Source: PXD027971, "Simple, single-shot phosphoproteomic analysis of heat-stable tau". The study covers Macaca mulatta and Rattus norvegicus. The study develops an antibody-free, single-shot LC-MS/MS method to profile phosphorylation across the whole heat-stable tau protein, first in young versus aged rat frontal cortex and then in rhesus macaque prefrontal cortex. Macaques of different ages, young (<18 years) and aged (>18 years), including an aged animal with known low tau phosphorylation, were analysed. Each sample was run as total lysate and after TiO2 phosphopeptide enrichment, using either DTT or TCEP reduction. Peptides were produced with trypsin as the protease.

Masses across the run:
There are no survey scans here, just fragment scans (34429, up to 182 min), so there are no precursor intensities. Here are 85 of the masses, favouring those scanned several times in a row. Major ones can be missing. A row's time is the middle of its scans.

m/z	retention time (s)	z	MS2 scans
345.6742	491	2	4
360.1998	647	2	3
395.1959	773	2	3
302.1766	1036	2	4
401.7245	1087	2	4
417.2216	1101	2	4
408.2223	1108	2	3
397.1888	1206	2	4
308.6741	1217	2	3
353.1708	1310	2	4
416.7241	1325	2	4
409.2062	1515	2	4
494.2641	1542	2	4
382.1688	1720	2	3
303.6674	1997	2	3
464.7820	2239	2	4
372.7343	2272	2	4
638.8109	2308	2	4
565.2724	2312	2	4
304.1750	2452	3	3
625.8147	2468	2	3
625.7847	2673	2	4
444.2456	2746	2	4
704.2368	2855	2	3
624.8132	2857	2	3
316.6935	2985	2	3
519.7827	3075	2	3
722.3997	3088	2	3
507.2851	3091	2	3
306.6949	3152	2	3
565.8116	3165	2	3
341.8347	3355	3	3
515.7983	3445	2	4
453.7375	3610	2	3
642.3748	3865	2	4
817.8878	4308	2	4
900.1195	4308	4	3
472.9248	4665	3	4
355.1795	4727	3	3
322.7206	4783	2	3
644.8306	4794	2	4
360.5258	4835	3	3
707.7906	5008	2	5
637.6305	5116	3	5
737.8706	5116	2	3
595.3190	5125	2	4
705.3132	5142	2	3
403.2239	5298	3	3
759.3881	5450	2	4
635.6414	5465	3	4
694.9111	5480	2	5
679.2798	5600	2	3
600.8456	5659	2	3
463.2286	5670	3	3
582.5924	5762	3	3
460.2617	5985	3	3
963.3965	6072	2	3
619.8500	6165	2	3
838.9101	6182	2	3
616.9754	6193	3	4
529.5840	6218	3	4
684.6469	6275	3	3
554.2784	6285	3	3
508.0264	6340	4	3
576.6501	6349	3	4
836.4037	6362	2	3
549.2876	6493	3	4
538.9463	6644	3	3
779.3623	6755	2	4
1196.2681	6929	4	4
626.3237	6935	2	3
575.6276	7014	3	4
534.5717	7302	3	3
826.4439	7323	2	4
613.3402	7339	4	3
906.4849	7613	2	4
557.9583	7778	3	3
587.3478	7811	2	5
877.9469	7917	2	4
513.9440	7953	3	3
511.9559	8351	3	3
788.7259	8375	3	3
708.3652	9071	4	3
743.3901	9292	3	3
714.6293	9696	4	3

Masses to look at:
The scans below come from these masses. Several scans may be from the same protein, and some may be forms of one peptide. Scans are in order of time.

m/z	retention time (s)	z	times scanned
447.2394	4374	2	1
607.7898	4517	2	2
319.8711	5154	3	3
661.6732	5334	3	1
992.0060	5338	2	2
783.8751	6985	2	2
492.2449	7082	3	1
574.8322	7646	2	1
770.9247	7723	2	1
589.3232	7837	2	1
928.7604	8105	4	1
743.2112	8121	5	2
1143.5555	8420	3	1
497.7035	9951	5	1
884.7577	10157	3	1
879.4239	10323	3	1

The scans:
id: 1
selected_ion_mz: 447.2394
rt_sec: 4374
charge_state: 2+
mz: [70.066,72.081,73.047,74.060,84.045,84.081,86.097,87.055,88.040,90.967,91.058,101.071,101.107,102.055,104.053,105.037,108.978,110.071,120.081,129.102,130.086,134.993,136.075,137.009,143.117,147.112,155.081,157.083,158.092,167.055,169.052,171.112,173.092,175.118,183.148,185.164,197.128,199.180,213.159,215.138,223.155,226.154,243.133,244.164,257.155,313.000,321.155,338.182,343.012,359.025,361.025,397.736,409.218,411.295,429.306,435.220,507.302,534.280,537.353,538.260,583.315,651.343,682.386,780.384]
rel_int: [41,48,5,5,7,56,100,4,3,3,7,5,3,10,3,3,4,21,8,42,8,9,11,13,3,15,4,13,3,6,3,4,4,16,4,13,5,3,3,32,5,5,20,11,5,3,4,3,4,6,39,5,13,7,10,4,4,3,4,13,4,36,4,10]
Proposed peptides:
1. LELEAYR - confident, 99%
What each peak is:
84.045 → imm E-H2O
86.097 → imm L/I
102.055 → imm E
136.075 → imm Y
158.092 → y1-NH3
175.118 → y1
215.138 → a2
243.133 → b2
321.155 → y2-NH3
338.182 → y2
409.218 → y3
538.260 → y4
651.343 → y5
780.384 → y6

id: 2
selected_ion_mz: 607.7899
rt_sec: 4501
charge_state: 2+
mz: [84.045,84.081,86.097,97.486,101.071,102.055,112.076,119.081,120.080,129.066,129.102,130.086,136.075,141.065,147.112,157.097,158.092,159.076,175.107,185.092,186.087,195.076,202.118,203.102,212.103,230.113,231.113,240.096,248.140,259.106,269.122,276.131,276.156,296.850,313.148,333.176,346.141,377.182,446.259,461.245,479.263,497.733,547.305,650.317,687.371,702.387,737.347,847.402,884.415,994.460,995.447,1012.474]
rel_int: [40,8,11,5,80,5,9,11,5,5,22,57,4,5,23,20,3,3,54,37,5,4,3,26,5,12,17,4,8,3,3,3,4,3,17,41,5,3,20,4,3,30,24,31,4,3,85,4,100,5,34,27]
Proposed peptides:
1. TTQFSCTLGEK - confident, 99%
What each peak is:
84.045 → imm E-H2O
84.081 → imm K-NH3
86.097 → imm L/I
101.071 → imm Q
102.055 → imm E
120.080 → imm F
129.102 → y1-H2O
130.086 → y1-NH3
147.112 → y1
175.107 → a2
185.092 → b2-H2O
202.118 → internal TQ-CO
203.102 → b2
212.103 → internal TQ-H2O
230.113 → internal TQ
276.156 → y2
313.148 → b3-H2O
333.176 → y3
377.182 → internal TQF
446.259 → y4
497.733 → y9-H2O^2+
547.305 → y5
650.317 → y6
737.347 → y7
884.415 → y8
994.460 → y9-H2O
995.447 → y9-NH3
1012.474 → y9

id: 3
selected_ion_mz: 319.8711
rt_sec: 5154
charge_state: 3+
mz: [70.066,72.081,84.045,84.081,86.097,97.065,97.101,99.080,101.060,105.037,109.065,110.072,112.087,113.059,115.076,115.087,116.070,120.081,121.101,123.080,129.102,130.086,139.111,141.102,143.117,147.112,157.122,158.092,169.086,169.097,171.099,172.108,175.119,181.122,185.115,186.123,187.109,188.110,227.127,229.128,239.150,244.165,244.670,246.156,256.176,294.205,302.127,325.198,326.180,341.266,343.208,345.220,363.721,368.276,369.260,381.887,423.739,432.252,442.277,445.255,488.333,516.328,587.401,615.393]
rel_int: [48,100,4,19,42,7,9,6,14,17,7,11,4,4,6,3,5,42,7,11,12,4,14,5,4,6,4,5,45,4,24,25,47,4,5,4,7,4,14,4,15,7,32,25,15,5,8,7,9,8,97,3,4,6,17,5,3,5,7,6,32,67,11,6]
Proposed peptides:
1. VRIFVPAR - confident, 99%
What each peak is:
70.066 → imm P
72.081 → imm V
86.097 → imm L/I
112.087 → imm R-NH3
120.081 → b2-NH3^2+
141.102 → internal PA-CO
158.092 → y1-NH3
169.097 → internal PA
172.108 → y3^2+
175.119 → y1
229.128 → y2-NH3
239.150 → b2-NH3
246.156 → y2
256.176 → b2
325.198 → y3-H2O
326.180 → y3-NH3
341.266 → a3
343.208 → y3
369.260 → b3
442.277 → y4
488.333 → a4
516.328 → b4
587.401 → a5
615.393 → b5

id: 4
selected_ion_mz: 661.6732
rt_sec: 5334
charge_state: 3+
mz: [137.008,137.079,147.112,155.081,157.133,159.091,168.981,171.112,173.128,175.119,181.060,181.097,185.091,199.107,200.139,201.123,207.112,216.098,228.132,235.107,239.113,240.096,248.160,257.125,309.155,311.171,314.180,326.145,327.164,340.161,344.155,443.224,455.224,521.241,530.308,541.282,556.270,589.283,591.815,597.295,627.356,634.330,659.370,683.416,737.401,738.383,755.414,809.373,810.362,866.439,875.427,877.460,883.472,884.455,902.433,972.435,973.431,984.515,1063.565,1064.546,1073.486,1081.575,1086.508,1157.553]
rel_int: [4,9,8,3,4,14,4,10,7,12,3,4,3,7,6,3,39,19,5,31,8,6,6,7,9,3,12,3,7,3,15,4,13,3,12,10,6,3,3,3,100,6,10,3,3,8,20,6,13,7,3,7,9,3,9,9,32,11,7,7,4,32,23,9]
Proposed peptides:
1. SQQVTAWTPTQQPGGQLR - confident, 99%
What each peak is:
155.081 → internal PG
159.091 → imm W
171.112 → internal TP-CO
173.128 → internal VT-CO
175.119 → y1
181.097 → internal TP-H2O
199.107 → internal TP
200.139 → internal QV-CO
201.123 → internal VT
216.098 → b2
228.132 → internal QV
257.125 → internal QQ
309.155 → internal PTQ-H2O
314.180 → y6^2+
326.145 → b3-H2O
327.164 → internal PTQ
340.161 → internal QPGG
344.155 → b3
443.224 → b4
455.224 → internal PTQQ
530.308 → y5
541.282 → y10^2+
591.815 → y11^2+
597.295 → b6-H2O
627.356 → y6
738.383 → y7-NH3
755.414 → y7
866.439 → y8-NH3
883.472 → y8
884.455 → y16^2+
902.433 → b8
984.515 → y9
1063.565 → y10-H2O
1064.546 → y10-NH3
1081.575 → y10

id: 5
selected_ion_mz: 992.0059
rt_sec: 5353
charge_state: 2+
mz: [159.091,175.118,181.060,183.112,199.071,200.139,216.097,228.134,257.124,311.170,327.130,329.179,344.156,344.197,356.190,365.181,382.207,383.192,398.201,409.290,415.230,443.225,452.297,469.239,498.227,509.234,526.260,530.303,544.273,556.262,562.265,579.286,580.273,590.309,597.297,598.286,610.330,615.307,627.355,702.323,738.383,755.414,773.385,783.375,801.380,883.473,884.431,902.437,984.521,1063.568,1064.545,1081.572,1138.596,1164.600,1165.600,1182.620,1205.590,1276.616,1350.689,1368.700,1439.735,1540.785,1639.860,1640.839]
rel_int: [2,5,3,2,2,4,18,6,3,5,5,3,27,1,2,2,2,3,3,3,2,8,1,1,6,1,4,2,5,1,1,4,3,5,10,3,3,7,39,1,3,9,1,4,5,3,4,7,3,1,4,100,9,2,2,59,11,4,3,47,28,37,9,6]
The same neutral mass as scan 4, at another charge and at about the same time. The peaks in common include that scan's b8, y1, y5, y6, y7, y8, y9 and y10.
Proposed peptides:
1. SQQVTAWTPTQQPGGQLR - confident, 99%
What each peak is:
159.091 → imm W
175.118 → y1
199.071 → b2-NH3
200.139 → internal QV-CO
216.097 → b2
228.134 → internal QV
257.124 → internal QQ
311.170 → internal QVT-H2O
327.130 → b3-NH3
329.179 → internal QVT
344.156 → b3
356.190 → internal QQV
415.230 → a4
443.225 → b4
526.260 → b5-H2O
530.303 → y5
544.273 → b5
597.297 → b6-H2O
598.286 → b6-NH3
610.330 → y6-NH3
615.307 → b6
627.355 → y6
738.383 → y7-NH3
755.414 → y7
783.375 → b7-H2O
801.380 → b7
883.473 → y8
884.431 → b8-H2O
902.437 → b8
984.521 → y9
1063.568 → y10-H2O
1064.545 → y10-NH3
1081.572 → y10
1164.600 → y11-H2O
1165.600 → y11-NH3
1182.620 → y11
1350.689 → y12-H2O
1368.700 → y12
1439.735 → y13
1540.785 → y14
1639.860 → y15

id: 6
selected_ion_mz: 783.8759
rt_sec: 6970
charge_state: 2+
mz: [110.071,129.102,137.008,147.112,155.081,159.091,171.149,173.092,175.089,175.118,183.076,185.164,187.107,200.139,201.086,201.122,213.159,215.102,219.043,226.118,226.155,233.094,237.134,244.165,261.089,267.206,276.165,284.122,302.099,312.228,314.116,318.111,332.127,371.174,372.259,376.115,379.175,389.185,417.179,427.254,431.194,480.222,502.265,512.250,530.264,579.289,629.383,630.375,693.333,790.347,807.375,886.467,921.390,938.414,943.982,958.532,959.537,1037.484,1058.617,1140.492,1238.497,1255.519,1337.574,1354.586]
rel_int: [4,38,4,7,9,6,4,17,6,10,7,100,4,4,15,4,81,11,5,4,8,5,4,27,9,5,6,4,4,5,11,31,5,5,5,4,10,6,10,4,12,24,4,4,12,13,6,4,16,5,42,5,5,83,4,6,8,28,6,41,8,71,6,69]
Proposed peptides:
1. LVVDCVMNNVTCTR - confident, 99%
What each peak is:
175.118 → y1
185.164 → a2
187.107 → internal VD-CO
201.122 → internal VT
213.159 → b2
215.102 → internal VD
219.043 → internal DC
276.165 → y2
312.228 → b3
318.111 → internal VDC
379.175 → y3
417.179 → internal VVDC
427.254 → b4
480.222 → y4
502.265 → a5
512.250 → b5-H2O
530.264 → b5
579.289 → y5
693.333 → y6
790.347 → y7-NH3
807.375 → y7
921.390 → y8-NH3
938.414 → y8
1037.484 → y9
1140.492 → y10
1238.497 → y11-NH3
1255.519 → y11
1354.586 → y12

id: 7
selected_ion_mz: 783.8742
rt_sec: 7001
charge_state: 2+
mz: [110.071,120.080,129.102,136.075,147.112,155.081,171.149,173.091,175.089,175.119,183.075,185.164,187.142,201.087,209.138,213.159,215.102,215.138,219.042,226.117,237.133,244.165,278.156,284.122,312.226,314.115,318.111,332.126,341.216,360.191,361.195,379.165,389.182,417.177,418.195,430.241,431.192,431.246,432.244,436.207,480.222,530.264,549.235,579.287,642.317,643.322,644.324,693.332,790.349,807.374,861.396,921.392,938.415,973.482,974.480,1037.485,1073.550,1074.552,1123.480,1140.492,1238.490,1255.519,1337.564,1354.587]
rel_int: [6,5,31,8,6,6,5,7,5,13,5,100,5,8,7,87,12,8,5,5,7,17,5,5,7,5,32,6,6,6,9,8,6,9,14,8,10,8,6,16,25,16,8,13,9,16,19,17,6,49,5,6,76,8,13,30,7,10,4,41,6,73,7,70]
The same precursor as scan 6. Shared peaks include that scan's y5, y6, y7, y8, y9, y10, y11 and y12.
Proposed peptides:
1. LVVDCVMNNVTCTR - confident, 99%
What each peak is:
175.119 → y1
185.164 → a2
213.159 → b2
215.102 → internal VD
219.042 → internal DC
312.226 → b3
318.111 → internal VDC
417.177 → internal VVDC
480.222 → y4
530.264 → b5
579.287 → y5
693.332 → y6
790.349 → y7-NH3
807.374 → y7
921.392 → y8-NH3
938.415 → y8
1037.485 → y9
1140.492 → y10
1238.490 → y11-NH3
1255.519 → y11
1337.564 → y12-NH3
1354.587 → y12

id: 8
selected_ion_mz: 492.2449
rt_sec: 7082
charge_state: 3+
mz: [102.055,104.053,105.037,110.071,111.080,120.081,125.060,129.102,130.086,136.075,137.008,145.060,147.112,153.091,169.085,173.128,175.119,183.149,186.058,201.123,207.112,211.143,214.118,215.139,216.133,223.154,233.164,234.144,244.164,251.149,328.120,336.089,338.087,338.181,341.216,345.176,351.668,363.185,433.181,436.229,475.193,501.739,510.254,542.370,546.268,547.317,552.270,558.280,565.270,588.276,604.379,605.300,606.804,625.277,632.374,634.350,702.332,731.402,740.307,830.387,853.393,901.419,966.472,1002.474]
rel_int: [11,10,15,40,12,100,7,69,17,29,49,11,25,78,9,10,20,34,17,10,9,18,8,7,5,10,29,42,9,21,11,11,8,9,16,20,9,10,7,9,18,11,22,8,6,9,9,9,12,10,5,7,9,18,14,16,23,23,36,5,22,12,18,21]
Proposed peptides:
1. NGSLHIIDDFESK - confident, 99%
What each peak is:
102.055 → imm E
110.071 → imm H
120.081 → imm F
129.102 → y1-H2O
130.086 → y1-NH3
147.112 → y1
216.133 → y2-H2O
234.144 → y2
338.181 → internal SLH
345.176 → y3-H2O
363.185 → y3
510.254 → y4
552.270 → y9^2+
605.300 → b6-NH3
625.277 → y5
740.307 → y6
853.393 → y7
966.472 → y8

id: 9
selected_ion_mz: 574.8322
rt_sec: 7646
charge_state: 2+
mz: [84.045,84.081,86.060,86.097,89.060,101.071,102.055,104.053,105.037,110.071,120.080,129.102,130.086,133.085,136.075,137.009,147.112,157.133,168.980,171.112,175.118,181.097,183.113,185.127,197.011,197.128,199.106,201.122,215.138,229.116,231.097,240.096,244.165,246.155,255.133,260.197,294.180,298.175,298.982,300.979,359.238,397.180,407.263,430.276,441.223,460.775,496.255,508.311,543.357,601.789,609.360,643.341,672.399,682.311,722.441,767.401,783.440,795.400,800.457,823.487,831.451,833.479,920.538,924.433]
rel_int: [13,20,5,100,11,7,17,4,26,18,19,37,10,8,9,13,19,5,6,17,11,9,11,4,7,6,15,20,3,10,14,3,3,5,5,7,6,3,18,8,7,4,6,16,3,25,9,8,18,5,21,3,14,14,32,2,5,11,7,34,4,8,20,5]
Proposed peptides:
1. LDPTITTFLK - confident, 99%
What each peak is:
84.081 → imm K-NH3
86.097 → imm L/I
120.080 → imm F
129.102 → y1-H2O
130.086 → y1-NH3
147.112 → y1
171.112 → internal PT-CO
181.097 → internal PT-H2O
197.128 → internal TI-H2O
199.106 → internal PT
201.122 → a2
215.138 → internal TI
229.116 → b2
260.197 → y2
298.175 → a3
407.263 → y3
460.775 → y8^2+
508.311 → y4
609.360 → y5
722.441 → y6
823.487 → y7
920.538 → y8
Likely interfering peptide: ATSHVGEIEQELALAR (3+, m/z 575.30): y1 175.118, y2 246.155, y3 359.238, b4 397.180, y4 430.276, y5 543.357, y6 672.399, b7 682.311, b8 795.400, y7 800.457, b9 924.433

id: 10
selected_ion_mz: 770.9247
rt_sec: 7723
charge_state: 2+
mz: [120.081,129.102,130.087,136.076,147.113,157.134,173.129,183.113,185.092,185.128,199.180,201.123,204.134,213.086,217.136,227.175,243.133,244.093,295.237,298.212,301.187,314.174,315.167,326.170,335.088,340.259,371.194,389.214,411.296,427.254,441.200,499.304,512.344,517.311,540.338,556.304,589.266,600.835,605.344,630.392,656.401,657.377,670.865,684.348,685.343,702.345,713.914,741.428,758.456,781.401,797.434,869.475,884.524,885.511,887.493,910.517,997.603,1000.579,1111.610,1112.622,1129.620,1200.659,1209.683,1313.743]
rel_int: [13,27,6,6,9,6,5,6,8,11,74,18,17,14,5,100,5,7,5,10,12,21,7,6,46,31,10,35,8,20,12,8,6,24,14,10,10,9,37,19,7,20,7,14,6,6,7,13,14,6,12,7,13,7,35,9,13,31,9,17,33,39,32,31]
Proposed peptides: unassigned

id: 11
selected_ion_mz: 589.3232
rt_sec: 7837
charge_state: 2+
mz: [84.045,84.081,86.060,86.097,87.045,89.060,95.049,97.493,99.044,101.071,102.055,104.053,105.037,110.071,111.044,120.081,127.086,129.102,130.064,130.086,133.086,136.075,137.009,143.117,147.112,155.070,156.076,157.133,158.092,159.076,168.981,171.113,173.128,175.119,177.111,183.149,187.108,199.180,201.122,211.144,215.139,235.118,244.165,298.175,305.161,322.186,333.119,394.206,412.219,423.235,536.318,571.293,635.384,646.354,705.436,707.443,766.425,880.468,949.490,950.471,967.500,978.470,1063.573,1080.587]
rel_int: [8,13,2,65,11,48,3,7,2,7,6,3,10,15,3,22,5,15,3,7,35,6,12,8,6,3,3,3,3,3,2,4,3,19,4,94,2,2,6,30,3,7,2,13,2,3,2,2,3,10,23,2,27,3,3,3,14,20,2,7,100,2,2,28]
Proposed peptides:
1. PLSNMVLTFR - confident, 99%
What each peak is:
86.097 → imm L/I
104.053 → imm M
120.081 → imm F
158.092 → y1-NH3
173.128 → internal LS-CO
175.119 → y1
183.149 → a2
201.122 → internal LS
211.144 → b2
215.139 → internal LT
298.175 → b3
305.161 → y2-NH3
322.186 → y2
394.206 → b4-H2O
412.219 → b4
423.235 → y3
536.318 → y4
635.384 → y5
766.425 → y6
880.468 → y7
949.490 → y8-H2O
950.471 → y8-NH3
967.500 → y8
1080.587 → y9

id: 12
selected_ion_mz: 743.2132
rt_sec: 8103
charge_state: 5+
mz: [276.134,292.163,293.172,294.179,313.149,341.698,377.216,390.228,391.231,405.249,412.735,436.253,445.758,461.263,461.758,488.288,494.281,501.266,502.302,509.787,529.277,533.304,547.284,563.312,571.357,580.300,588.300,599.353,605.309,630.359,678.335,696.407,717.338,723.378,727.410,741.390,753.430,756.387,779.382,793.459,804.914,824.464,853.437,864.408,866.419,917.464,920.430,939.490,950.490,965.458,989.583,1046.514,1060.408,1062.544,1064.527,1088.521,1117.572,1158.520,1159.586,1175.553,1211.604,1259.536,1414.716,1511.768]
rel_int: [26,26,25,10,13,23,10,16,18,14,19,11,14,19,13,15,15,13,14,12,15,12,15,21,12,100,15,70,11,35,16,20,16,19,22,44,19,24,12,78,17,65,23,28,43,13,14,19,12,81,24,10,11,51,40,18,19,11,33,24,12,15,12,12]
Proposed peptides:
1. PVPPPPPPPLPPPPPPLGAPPPPPPSAPPVSTDTSSLR - probable, 90%
What each peak is:
292.163 → internal PPP
294.179 → b3
391.231 → b4
405.249 → internal PPPL
436.253 → internal PPLGA
488.288 → b5
502.302 → internal PPPPL
533.304 → internal PPPLGA
547.284 → internal PPPPSA
563.312 → y5
580.300 → y11^2+
599.353 → internal PPPPPL
678.335 → y6
756.387 → y15^2+
779.382 → y7
804.914 → y16^2+
853.437 → y17^2+
866.419 → y8
950.490 → y19^2+
989.583 → b10
1062.544 → y10
1159.586 → y11
1414.716 → y14
1511.768 → y15

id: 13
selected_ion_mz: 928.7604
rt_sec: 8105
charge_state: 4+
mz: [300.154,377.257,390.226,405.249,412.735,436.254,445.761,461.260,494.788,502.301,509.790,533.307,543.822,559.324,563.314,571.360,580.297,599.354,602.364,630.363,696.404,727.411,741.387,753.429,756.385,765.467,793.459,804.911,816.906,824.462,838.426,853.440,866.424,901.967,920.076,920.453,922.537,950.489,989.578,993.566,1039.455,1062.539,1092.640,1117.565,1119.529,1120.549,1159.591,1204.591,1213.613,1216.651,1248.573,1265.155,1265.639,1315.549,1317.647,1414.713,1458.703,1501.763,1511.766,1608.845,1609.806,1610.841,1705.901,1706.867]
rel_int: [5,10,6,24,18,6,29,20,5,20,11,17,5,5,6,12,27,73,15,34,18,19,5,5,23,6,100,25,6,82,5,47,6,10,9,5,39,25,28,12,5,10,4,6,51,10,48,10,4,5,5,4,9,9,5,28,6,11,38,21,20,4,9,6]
Same neutral mass as scan 12, in a different charge state and at about the same time. The peaks in common include that scan's y11, y11^2+, y14, y15, y15^2+, y16^2+, y17^2+ and y19^2+.
Proposed peptides:
1. PVPPPPPPPLPPPPPPLGAPPPPPPSAPPVSTDTSSLR - probable, 90%
What each peak is:
405.249 → internal PPPL
436.254 → internal PPLGA
502.301 → internal PPPPL
533.307 → internal PPPLGA
559.324 → internal PPPPLG
563.314 → y5
580.297 → y11^2+
599.354 → internal PPPPPL
756.385 → y15^2+
804.911 → y16^2+
853.440 → y17^2+
866.424 → y8
901.967 → y18^2+
950.489 → y19^2+
989.578 → b10
1062.539 → y10
1159.591 → y11
1213.613 → y12-NH3
1216.651 → y25^2+
1265.155 → y26^2+
1317.647 → y13
1414.713 → y14
1511.766 → y15

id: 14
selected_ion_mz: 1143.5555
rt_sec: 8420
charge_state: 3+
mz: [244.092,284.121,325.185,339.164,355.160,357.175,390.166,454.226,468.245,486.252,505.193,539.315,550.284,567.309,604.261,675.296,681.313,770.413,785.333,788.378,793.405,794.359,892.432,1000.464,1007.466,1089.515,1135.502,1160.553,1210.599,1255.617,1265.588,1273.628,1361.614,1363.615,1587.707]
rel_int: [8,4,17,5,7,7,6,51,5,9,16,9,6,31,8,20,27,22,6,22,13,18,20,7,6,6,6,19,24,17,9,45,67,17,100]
Proposed peptides:
1. EDKLPYEDVAIPLNELPEPEQDNGGTTESVK selected as M+2 - probable, 90%
What each peak is:
244.092 → internal NE
325.185 → internal PLN
339.164 → internal LNE-H2O
355.160 → b3-H2O
357.175 → internal LNE
390.166 → internal PYE
454.226 → internal PLNE
468.245 → b4-H2O
486.252 → b4
505.193 → internal PYED
567.309 → internal PLNEL
604.261 → internal PYEDV
675.296 → internal PYEDVA
681.313 → y13^2+
794.359 → y15^2+
892.432 → y9
1007.466 → y10
1089.515 → b9
1135.502 → y11
1160.553 → b10
1210.599 → b21^2+
1255.617 → b11-H2O
1273.628 → b11
1361.614 → y13
1587.707 → y15

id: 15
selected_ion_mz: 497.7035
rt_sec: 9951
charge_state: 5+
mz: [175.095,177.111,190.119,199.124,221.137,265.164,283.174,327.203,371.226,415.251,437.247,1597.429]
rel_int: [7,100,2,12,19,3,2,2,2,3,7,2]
Proposed peptides: unidentified

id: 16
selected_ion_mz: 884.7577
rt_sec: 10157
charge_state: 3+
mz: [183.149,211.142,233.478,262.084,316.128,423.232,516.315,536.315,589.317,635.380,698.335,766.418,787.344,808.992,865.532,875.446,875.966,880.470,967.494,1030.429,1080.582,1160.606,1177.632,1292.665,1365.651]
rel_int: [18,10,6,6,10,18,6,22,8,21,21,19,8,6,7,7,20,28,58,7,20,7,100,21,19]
Relative to scan 11, this peptide measures about 1474.62 Da heavier. Recurring here: scan 11's y3, y4, y5, y6, y7, y8 and y9.
Proposed peptides:
1. WENPLM[Oxidation]GWASTADPLSNMVLTFR - confident, 99%
What each peak is:
183.149 → internal PL-CO
211.142 → internal PL
316.128 → b2
423.232 → y3
536.315 → y4
589.317 → y10^2+
635.380 → y5
766.418 → y6
787.344 → b6
880.470 → y7
967.494 → y8
1030.429 → b8
1080.582 → y9
1160.606 → y10-NH3
1177.632 → y10
1292.665 → y11

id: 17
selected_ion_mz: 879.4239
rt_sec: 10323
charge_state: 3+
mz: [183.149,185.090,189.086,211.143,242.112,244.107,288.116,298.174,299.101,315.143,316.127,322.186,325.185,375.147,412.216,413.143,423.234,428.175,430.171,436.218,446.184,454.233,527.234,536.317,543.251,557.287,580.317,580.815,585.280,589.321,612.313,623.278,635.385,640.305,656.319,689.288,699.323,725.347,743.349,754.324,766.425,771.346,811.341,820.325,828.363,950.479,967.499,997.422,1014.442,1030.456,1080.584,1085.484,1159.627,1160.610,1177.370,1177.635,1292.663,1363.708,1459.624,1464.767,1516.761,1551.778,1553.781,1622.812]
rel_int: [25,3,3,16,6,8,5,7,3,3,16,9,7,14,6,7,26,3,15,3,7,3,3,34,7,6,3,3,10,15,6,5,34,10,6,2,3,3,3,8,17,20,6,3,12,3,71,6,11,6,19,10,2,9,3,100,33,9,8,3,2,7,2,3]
Against scan 16, this peptide measures about 16.00 Da lighter. Recurring here: that scan's y4, y5, y6, y8, y9, y10, y10^2+ and y11. Moved by the same mass: that scan's b6 to 771.346, b8 to 1014.442.
Proposed peptides:
1. WENPLMGWASTADPLSNMVLTFR - confident, 99%
What each peak is:
183.149 → internal PL-CO
189.086 → internal ST
211.143 → internal PL
244.107 → internal GW
288.116 → internal TAD
298.174 → internal PLS
315.143 → internal GWA
316.127 → b2
322.186 → y2
325.185 → internal NPL
375.147 → internal MGW
412.216 → internal PLSN
413.143 → b3-NH3
423.234 → y3
430.171 → b3
446.184 → internal MGWA
536.317 → y4
580.317 → y10-H2O^2+
580.815 → y10-H2O^2+ isotope
585.280 → internal PLMGW
589.321 → y10^2+
612.313 → a5
623.278 → b5-NH3
635.385 → y5
640.305 → b5
656.319 → internal PLMGWA
743.349 → a6
754.324 → b6-NH3
766.425 → y6
771.346 → b6
811.341 → b7-NH3
828.363 → b7
950.479 → y8-NH3
967.499 → y8
997.422 → b8-NH3
1014.442 → b8
1080.584 → y9
1085.484 → b9
1159.627 → y10-H2O
1160.610 → y10-NH3
1177.635 → y10
1292.663 → y11
1363.708 → y12
1459.624 → b13
1551.778 → y14
1622.812 → y15

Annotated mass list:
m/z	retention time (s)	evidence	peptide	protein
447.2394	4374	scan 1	LELEAYR	TERF2IP
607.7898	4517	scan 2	TTQFSCTLGEK	FABP5
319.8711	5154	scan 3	VRIFVPAR	NADH dehydrogenase [ubiquinone] iron-sulfur protein 4, mitochondrial (A0A8J8XAH3)
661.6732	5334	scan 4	SQQVTAWTPTQQPGGQLR	WIPF3
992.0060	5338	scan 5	SQQVTAWTPTQQPGGQLR	WIPF3
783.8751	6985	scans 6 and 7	LVVDCVMNNVTCTR	FABP5
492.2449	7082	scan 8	NGSLHIIDDFESK	WIPF3
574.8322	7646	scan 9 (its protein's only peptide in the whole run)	LDPTITTFLK	NDRG4 (rests on one peptide)
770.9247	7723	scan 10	unassigned	-
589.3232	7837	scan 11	PLSNMVLTFR	NADH dehydrogenase [ubiquinone] iron-sulfur protein 4, mitochondrial (A0A8J8XAH3)
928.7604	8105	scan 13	PVPPPPPPPLPPPPPPLGAPPPPPPSAPPVSTDTSSLR	WIPF3
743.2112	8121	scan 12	PVPPPPPPPLPPPPPPLGAPPPPPPSAPPVSTDTSSLR	WIPF3
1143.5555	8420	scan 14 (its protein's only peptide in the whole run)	EDKLPYEDVAIPLNELPEPEQDNGGTTESVK selected as M+2	ANAPC13 (rests on one peptide)
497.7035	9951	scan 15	unassigned	-
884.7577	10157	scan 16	WENPLM[Oxidation]GWASTADPLSNMVLTFR	NADH dehydrogenase [ubiquinone] iron-sulfur protein 4, mitochondrial (A0A8J8XAH3)
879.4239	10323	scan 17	WENPLMGWASTADPLSNMVLTFR	NADH dehydrogenase [ubiquinone] iron-sulfur protein 4, mitochondrial (A0A8J8XAH3)

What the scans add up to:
- Scans 2, 6 and 7: 2 peptides of Fatty acid binding protein 5 (FABP5, F6YIY5). These scans cover residues 62-72 and 116-129 of its 135 residues.
- Scans 3, 11, 16 and 17: 3 peptides of NADH dehydrogenase [ubiquinone] iron-sulfur protein 4, mitochondrial (EGK_16476, A0A8J8XAH3). These scans cover residues 76-83 and 106-128 of its 174 residues.
- Scans 4, 5, 8, 12 and 13: 3 peptides of WAS/WASL interacting protein family member 3 (WIPF3, A0A1D5RB54). These scans cover residues 2-39 and 392-422 of its 483 residues.